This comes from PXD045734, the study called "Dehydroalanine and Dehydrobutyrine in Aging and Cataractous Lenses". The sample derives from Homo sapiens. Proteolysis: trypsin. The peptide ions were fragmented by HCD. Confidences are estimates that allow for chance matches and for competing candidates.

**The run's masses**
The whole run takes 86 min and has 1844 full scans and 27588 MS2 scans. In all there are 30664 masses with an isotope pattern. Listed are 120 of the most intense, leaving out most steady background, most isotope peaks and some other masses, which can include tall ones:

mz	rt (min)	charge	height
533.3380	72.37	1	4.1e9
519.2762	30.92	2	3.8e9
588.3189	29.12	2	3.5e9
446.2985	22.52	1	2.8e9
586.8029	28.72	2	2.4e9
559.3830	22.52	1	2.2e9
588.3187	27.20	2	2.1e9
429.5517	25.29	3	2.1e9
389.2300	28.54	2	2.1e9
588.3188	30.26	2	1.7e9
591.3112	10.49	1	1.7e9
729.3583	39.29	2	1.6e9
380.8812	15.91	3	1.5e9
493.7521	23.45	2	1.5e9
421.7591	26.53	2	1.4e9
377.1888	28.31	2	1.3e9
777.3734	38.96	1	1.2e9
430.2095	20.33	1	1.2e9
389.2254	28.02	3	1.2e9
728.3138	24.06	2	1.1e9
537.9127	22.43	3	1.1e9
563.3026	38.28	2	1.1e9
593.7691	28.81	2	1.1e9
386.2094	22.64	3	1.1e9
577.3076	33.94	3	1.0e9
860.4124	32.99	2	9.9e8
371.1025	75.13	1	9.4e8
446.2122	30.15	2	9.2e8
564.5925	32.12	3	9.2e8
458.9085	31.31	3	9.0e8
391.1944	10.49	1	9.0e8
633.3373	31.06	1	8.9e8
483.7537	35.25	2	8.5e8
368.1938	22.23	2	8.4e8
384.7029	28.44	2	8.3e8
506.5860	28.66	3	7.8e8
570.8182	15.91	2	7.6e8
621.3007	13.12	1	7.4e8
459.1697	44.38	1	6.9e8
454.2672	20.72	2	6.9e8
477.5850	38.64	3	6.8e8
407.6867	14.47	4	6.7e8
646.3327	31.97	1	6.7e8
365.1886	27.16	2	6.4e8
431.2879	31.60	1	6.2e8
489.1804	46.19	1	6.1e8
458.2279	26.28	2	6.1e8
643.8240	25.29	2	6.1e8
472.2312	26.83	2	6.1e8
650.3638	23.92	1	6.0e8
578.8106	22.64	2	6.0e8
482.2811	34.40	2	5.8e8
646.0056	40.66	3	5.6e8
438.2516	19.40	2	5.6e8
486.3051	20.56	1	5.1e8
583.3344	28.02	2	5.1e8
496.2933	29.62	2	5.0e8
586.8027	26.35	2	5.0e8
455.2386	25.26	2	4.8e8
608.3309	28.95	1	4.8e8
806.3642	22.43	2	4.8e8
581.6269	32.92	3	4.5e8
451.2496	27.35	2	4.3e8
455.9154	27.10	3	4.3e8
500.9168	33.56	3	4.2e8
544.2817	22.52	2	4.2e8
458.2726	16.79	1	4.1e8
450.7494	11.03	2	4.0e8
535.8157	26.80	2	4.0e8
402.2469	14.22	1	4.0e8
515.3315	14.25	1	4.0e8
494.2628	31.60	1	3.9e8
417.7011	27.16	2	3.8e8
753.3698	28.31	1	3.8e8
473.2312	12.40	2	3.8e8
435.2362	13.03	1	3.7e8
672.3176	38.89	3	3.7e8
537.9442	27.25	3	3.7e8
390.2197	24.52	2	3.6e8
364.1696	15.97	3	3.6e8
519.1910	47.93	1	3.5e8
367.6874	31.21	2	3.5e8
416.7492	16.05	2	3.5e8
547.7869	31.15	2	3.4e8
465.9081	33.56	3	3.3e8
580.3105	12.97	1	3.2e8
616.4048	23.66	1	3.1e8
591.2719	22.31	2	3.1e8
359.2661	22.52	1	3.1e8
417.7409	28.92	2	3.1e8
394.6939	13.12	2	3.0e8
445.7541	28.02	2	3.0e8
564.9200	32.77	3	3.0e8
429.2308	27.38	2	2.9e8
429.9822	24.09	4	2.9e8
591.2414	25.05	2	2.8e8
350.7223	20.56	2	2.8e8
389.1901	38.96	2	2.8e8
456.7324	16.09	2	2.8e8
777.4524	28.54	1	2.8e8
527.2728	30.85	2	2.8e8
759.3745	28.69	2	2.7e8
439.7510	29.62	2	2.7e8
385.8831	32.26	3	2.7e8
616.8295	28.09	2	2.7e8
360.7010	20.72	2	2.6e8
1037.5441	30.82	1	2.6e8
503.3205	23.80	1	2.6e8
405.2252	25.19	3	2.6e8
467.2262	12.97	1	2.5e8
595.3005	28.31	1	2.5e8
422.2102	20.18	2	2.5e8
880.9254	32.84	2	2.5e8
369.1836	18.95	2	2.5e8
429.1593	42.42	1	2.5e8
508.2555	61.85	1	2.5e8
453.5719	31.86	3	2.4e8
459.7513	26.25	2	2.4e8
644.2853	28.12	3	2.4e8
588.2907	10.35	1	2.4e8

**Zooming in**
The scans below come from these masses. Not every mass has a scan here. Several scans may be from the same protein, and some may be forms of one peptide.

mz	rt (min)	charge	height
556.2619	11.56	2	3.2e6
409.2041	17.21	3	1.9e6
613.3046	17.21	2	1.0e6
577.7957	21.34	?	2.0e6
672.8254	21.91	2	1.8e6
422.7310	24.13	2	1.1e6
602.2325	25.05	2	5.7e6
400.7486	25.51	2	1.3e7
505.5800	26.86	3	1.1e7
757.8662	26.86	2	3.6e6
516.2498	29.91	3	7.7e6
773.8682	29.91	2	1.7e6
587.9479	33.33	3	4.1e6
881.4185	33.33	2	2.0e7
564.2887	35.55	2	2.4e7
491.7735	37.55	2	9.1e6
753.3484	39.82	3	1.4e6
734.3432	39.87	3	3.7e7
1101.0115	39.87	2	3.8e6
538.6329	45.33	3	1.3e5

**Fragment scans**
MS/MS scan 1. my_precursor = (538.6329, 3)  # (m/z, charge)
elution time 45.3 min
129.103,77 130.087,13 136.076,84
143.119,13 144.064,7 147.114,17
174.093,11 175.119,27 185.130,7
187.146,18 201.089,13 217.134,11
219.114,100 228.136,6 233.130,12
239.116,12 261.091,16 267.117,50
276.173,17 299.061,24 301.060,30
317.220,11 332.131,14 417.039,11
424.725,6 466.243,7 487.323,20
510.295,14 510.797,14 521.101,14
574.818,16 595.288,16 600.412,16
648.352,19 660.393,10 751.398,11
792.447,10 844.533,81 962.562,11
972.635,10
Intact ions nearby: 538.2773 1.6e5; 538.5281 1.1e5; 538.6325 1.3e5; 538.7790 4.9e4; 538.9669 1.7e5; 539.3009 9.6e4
Proposed peptides:
1. YMEAFKPFLGIGLK	0.99
Peaks accounted for:
  136.076 Y immonium
  844.533 y8
  129.103 y1-H2O
  267.117 a2
  487.323 y5
  147.114 y1
  600.412 y6
  332.131 internal MEA
  130.087 y1-NH3
  317.220 y3
  660.393 y12++
  972.635 y9
  228.136 internal GIG

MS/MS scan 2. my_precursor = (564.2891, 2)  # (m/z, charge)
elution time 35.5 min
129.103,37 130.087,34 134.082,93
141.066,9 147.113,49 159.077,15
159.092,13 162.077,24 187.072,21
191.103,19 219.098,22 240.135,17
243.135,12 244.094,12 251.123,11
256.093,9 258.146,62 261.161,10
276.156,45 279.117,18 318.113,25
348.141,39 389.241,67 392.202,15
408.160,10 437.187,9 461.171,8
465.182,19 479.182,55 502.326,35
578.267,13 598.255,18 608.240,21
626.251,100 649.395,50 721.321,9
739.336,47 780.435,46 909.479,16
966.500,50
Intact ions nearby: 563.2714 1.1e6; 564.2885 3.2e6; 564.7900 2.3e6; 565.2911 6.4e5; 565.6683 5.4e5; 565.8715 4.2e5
Proposed peptides:
1. MELITILEK, carrying a calcium ion in place of two protons (+37.947 Da) at an undetermined site	0.90
Peaks accounted for:
  626.251 b5
  389.241 y3
  258.146 y2-H2O
  147.113 y1
  739.336 b6
  276.156 y2
  129.103 y1-H2O
  502.326 y4
  130.087 y1-NH3
  608.240 b5-H2O

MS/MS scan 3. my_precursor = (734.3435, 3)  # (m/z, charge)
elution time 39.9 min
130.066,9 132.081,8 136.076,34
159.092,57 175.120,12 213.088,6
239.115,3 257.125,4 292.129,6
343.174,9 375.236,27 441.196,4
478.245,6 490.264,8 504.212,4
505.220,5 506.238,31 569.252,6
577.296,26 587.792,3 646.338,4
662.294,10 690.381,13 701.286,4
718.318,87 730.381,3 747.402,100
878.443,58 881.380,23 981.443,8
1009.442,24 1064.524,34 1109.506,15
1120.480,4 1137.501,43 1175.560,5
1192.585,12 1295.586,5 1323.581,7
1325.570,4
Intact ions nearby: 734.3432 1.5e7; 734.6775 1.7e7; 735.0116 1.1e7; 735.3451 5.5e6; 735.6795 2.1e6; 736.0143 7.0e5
Proposed peptides:
1. RGEYPDYQQWMGLSDSIR	0.99
Peaks accounted for:
  747.402 y7
  718.318 b6
  878.443 y8
  159.092 W immonium
  1137.501 b9
  136.076 Y immonium
  1064.524 y9
  506.238 b4
  375.236 y3
  577.296 y5
  1009.442 b8
  881.380 b7
  1109.506 a9
  690.381 y6
  1192.585 y10
  175.120 y1
  662.294 b10++
  343.174 b3
  981.443 a8
  490.264 y4
  1323.581 b10
  292.129 internal YQ
  213.088 internal PD
  478.245 a4
  569.252 b9++
  1175.560 y10-NH3
  1295.586 a10
  505.220 b8++
  701.286 b6-NH3
  441.196 b7++
  1120.480 b9-NH3
  257.125 internal QQ
  504.212 internal PDYQ
  730.381 y7-NH3
  587.792 y10-H2O++

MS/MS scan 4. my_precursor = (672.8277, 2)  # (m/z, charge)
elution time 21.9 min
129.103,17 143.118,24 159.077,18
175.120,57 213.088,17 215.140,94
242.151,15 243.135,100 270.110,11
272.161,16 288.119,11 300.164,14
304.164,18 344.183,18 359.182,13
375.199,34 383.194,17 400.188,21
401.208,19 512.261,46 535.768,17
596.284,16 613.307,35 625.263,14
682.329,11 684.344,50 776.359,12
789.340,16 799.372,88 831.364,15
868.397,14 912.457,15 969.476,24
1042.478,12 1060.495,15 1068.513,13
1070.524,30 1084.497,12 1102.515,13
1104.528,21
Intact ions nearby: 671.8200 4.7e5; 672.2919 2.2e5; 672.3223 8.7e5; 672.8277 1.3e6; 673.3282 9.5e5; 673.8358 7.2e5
Proposed peptides: none found

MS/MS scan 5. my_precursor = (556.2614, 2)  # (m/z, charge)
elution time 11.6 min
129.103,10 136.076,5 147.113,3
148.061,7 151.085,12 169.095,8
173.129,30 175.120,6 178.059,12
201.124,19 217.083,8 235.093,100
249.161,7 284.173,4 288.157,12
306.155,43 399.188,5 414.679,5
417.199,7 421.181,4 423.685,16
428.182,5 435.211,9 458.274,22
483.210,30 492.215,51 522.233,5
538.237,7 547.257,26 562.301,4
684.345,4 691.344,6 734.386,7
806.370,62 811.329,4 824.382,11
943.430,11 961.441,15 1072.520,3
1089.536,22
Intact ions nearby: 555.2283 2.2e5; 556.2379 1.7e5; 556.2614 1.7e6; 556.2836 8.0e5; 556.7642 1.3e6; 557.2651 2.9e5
Proposed peptides:
1. LYEREDHK, carrying a sodium ion in place of a proton (+21.982 Da) at an undetermined site	0.25
2. something unlisted	0.75
Peaks accounted for:
  483.210 b7++
  547.257 parent-H2O++
  129.103 y1-H2O
  249.161 a2
  691.344 b5
  414.679 b6++
  136.076 Y immonium
  421.181 y3
  811.329 b6-NH3
  562.301 b4
  284.173 y2
  147.113 y1

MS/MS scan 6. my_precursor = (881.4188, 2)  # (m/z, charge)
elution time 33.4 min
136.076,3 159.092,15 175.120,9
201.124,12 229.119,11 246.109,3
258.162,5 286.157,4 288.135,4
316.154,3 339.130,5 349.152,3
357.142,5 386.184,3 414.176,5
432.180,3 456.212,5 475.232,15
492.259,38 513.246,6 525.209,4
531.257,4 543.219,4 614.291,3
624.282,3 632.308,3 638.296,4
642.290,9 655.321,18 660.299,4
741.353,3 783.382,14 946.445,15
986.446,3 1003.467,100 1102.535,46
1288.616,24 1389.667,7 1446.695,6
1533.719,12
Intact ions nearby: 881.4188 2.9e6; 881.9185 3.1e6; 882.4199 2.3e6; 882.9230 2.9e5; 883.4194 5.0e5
Proposed peptides:
1. VQ(deam)SGTWVGYQYPGYR	0.98
Peaks accounted for:
  1003.467 y8
  1102.535 y9
  492.259 y4
  1288.616 y10
  655.321 y5
  475.232 y4-NH3
  946.445 y7
  159.092 W immonium
  783.382 y6
  1533.719 y13
  201.124 a2
  229.119 b2
  175.120 y1
  642.290 b6-H2O
  1389.667 y11
  1446.695 y12
  456.212 b5-H2O
  258.162 internal WV-CO
  660.299 b6
  286.157 internal WV
  638.296 y5-NH3
  288.135 internal TW
  246.109 internal SGT
  136.076 Y immonium
  349.152 internal GYQ
  632.308 a6
  316.154 b3
  741.353 b7-H2O
  986.446 y8-NH3

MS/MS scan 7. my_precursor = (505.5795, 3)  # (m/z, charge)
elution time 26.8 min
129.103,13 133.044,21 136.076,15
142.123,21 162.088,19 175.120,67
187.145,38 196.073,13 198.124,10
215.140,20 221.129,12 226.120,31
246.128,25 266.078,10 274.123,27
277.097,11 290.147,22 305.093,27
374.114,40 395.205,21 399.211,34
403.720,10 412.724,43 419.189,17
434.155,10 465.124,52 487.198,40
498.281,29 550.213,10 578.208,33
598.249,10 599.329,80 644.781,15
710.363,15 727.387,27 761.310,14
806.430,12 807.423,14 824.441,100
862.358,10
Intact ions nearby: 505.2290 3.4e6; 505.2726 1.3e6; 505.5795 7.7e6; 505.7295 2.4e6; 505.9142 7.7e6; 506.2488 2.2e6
Proposed peptides:
1. (cam)-SC(cam)C(cam)LIPQTVSHR	0.90
Peaks accounted for:
  824.441 y7
  599.329 y5
  175.120 y1
  465.124 b3
  412.724 y7++
  399.211 y3
  578.208 b4
  226.120 internal PQ
  498.281 y4
  305.093 b2
  274.123 internal C(cam)L
  727.387 y6
  246.128 internal C(cam)L-CO
  133.044 C(cam) immonium
  710.363 y6-NH3
  806.430 y7-H2O
  277.097 a2
  434.155 internal C(cam)C(cam)L
  550.213 a4
  198.124 internal PQ-CO
  403.720 y7-H2O++

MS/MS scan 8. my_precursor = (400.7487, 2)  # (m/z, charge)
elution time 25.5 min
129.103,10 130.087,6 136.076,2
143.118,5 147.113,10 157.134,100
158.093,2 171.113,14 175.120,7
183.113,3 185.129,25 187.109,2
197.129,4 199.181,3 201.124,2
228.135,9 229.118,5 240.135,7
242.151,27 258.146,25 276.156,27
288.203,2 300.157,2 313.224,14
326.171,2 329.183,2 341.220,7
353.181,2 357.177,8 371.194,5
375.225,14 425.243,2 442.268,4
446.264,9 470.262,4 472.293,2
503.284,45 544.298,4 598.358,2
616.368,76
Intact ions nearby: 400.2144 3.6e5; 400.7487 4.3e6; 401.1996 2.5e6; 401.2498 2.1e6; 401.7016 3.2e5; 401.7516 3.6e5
Proposed peptides:
1. AILGAVEK	0.99
Peaks accounted for:
  157.134 a2
  616.368 y6
  503.284 y5
  276.156 y2
  242.151 internal LGA
  258.146 y2-H2O
  185.129 b2
  171.113 internal LG
  375.225 y3
  129.103 y1-H2O
  147.113 y1
  446.264 y4
  228.135 internal GAV
  357.177 internal GAVE
  341.220 internal LGAV
  130.087 y1-NH3
  229.118 internal VE
  143.118 internal LG-CO
  201.124 internal VE-CO
  598.358 y6-H2O
  300.157 internal AVE

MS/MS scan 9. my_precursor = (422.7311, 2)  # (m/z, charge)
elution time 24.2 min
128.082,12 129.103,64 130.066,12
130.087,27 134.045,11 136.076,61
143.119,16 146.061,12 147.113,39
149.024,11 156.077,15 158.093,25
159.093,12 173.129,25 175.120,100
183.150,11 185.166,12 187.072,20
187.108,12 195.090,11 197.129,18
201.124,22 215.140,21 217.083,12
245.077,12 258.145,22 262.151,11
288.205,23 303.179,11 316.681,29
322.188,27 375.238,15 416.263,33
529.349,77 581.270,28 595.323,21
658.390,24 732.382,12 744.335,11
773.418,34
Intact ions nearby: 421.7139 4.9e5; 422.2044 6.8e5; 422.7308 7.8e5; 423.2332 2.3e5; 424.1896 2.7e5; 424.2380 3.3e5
Proposed peptides:
1. AN(deam)ELQLR	0.99
Peaks accounted for:
  175.120 y1
  529.349 y4
  773.418 y6
  416.263 y3
  158.093 y1-NH3
  658.390 y5
  288.205 y2
  187.072 b2

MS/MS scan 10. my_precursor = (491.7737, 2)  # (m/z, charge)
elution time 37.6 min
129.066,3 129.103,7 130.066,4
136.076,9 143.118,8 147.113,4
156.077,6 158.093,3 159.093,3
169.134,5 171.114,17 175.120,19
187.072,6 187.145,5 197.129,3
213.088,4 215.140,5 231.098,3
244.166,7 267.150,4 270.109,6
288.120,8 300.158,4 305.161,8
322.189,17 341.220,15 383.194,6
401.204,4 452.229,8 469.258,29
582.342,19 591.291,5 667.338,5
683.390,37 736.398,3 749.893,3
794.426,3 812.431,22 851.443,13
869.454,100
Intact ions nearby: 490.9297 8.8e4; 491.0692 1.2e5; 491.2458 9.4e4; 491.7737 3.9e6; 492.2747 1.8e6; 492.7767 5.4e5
Proposed peptides:
1. IGETIFFR	0.99
Peaks accounted for:
  869.454 y7
  683.390 y5
  469.258 y3
  812.431 y6
  175.120 y1
  582.342 y4
  322.189 y2
  171.114 b2
  851.443 y7-H2O
  143.118 a2
  452.229 y3-NH3
  305.161 y2-NH3
  288.120 internal GET
  383.194 b4-H2O
  270.109 internal GET-H2O
  187.072 internal GE
  215.140 internal TI
  187.145 internal TI-CO
  401.204 b4
  300.158 b3
  213.088 internal ET-H2O
  231.098 internal ET
  158.093 y1-NH3
  197.129 internal TI-H2O
  794.426 y6-H2O

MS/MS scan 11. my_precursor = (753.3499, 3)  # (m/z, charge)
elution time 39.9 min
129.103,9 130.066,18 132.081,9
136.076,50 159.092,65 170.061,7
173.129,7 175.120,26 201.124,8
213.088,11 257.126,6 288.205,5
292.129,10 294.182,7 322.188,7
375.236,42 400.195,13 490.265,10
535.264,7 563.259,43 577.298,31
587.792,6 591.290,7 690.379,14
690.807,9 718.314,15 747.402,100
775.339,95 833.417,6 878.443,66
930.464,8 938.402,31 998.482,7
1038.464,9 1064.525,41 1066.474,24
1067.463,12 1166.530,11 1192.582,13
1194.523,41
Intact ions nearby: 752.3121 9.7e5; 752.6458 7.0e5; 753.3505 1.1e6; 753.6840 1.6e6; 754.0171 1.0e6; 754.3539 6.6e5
Against scan 3, the neutral mass is about 57.02 Da heavier. Recurring here: that scan's y3, y4, y5, y6, y7, y8, y9 and y10. Moved by the same mass: that scan's b3 to 400.195, b4 to 563.259, b6 to 775.339, b7 to 938.402, b9 to 1194.523.
Proposed peptides:
1. (cam)-RGEYPDYQQWMGLSDSIR	0.65
2. RGE(cam)YPDYQQWMGLSDSIR	0.05
3. something unlisted	0.30
Peaks accounted for, taking the likeliest candidate:
  747.402 y7
  775.339 b6
  878.443 y8
  159.092 W immonium
  136.076 Y immonium
  563.259 b4
  375.236 y3
  1064.525 y9
  1194.523 b9
  577.298 y5
  938.402 b7
  175.120 y1
  690.379 y6
  400.195 b3
  1192.582 y10
  213.088 internal PD
  1166.530 a9
  490.265 y4
  292.129 internal YQ
  690.807 b10++
  201.124 internal LS
  173.129 internal LS-CO
  535.264 a4
  587.792 y10-H2O++
  257.126 internal QQ
  288.205 y2

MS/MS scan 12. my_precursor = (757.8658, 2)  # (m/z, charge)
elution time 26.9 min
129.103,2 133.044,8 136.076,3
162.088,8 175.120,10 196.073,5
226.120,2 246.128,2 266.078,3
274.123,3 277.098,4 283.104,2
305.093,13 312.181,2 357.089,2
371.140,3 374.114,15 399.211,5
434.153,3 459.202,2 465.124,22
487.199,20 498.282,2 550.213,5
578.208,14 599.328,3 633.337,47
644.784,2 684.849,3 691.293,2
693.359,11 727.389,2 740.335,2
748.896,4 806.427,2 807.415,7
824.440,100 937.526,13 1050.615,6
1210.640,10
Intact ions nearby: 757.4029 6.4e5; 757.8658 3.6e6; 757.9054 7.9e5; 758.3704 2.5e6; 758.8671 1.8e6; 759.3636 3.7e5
The same neutral mass as scan 7, at another charge and at about the same time. Recurring here: that scan's b3, b4, y1, y3, y4, y5, y6 and y7.
Proposed peptides:
1. (cam)-SC(cam)C(cam)LIPQTVSHR	0.90
Peaks accounted for:
  824.440 y7
  465.124 b3
  578.208 b4
  937.526 y8
  305.093 b2
  1210.640 y10
  175.120 y1
  133.044 C(cam) immonium
  807.415 y7-NH3
  1050.615 y9
  399.211 y3
  550.213 a4
  277.098 a2
  274.123 internal C(cam)L
  434.153 internal C(cam)C(cam)L
  599.328 y5
  806.427 y7-H2O
  498.282 y4
  246.128 internal C(cam)L-CO
  691.293 b5
  727.389 y6
  226.120 internal PQ
  312.181 y2

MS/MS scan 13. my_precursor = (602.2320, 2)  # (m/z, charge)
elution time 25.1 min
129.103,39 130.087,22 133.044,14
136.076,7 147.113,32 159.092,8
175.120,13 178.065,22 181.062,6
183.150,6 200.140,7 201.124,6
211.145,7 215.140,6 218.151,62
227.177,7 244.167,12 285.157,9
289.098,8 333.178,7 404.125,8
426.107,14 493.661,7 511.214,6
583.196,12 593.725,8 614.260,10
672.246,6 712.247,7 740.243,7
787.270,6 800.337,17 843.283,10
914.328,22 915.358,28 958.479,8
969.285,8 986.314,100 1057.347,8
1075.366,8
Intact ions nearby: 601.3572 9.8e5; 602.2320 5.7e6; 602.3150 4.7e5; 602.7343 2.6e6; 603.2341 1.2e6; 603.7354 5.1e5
Proposed peptides: no reliable match

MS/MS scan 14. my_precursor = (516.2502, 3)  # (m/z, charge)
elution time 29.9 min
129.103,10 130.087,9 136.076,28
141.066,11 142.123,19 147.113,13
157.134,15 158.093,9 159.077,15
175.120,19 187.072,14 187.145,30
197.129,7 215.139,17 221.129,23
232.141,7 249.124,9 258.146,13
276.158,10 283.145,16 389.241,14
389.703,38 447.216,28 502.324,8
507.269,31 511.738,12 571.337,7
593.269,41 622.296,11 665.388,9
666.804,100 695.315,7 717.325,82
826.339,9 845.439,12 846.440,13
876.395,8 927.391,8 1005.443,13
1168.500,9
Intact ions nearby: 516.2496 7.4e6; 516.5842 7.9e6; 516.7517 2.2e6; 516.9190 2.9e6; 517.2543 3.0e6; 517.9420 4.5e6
Proposed peptides:
1. ITFYEDRDFQGR	0.99
Peaks accounted for:
  666.804 y10++
  717.325 y11++
  593.269 y9++
  389.703 y6++
  507.269 y4
  187.145 a2
  447.216 y7++
  136.076 Y immonium
  221.129 internal TF-CO
  175.120 y1
  215.139 b2
  1005.443 y8-NH3
  511.738 y8++
  622.296 y5
  1168.500 y9-NH3
  158.093 y1-NH3
  249.124 internal TF
  876.395 y7-NH3
  197.129 b2-H2O
  232.141 y2

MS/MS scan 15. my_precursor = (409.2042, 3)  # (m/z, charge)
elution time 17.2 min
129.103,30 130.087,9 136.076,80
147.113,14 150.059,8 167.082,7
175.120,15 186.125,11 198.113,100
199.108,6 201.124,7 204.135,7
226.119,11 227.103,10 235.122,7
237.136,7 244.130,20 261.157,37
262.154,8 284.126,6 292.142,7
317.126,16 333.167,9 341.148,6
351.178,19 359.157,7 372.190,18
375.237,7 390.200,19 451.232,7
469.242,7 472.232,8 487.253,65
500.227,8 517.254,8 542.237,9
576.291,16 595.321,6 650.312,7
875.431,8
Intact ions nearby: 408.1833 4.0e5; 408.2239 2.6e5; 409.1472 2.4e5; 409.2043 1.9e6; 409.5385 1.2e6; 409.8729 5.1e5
Proposed peptides:
1. NVHPQYPEGGK	0.99
Peaks accounted for:
  136.076 Y immonium
  487.253 y5
  261.157 y3
  129.103 y1-H2O
  244.130 y5++
  351.178 b3
  390.200 y4
  372.190 y4-H2O
  576.291 b5
  147.113 y1
  186.125 a2
  226.119 internal PQ
  227.103 internal PE
  130.087 y1-NH3
  333.167 b3-H2O
  875.431 y8
  650.312 y6
  204.135 y2
  469.242 y5-H2O
  235.122 y5-H2O++
  237.136 internal VH
  284.126 internal PEG
  199.108 internal PE-CO
  341.148 internal PEGG

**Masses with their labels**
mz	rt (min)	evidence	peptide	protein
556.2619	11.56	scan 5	LYEREDHK + a sodium ion in place of a proton (+21.982 Da) (site open) (only a guess)	CRYGC, if the peptide is right
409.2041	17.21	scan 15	NVHPQYPEGGK	CYB5R2
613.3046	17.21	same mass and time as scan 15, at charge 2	NVHPQYPEGGK	CYB5R2
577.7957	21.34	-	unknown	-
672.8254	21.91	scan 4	unknown	-
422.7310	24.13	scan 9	AN(deam)ELQLR	PLEC
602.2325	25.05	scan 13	unknown	-
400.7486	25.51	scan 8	AILGAVEK	SMCO3
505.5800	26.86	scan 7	(cam)-SC(cam)C(cam)LIPQTVSHR	CRYGC
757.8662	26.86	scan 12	(cam)-SC(cam)C(cam)LIPQTVSHR	CRYGC
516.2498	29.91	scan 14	ITFYEDRDFQGR	CRYGA
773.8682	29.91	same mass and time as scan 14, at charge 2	ITFYEDRDFQGR	CRYGA
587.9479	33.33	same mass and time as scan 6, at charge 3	VQ(deam)SGTWVGYQYPGYR	CRYBB2
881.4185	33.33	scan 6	VQ(deam)SGTWVGYQYPGYR	CRYBB2
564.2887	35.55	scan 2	MELITILEK with a calcium ion in place of two protons (+37.947 Da) (unlocalised)	KPNB1
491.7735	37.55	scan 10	IGETIFFR	CYB5R2
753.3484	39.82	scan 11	(cam)-RGEYPDYQQWMGLSDSIR (uncertain)	CRYGC (or a close relative), if the peptide is right
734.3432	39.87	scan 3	RGEYPDYQQWMGLSDSIR	CRYGC (or a close relative)
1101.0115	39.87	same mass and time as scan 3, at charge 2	RGEYPDYQQWMGLSDSIR	CRYGC (or a close relative)
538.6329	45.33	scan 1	YMEAFKPFLGIGLK	KPNB1

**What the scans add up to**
- Scans 1 and 2: 2 peptides of Importin subunit beta-1 (KPNB1, Q14974). These scans cover residues 1-9 and 646-659 of its 876 residues.
- Scans 3, 7 and 12: 2 peptides of Gamma-crystallin C (CRYGC, P07315). These scans cover residues 60-89 of its 174 residues. 1 of the peptides could also come from a close relative. Scans 5 and 11 may belong here too.
- Scans 10 and 15: 2 peptides of NADH-cytochrome b5 reductase 2 (CYB5R2, Q6BCY4). These scans cover residues 91-101 and 111-118 of its 276 residues.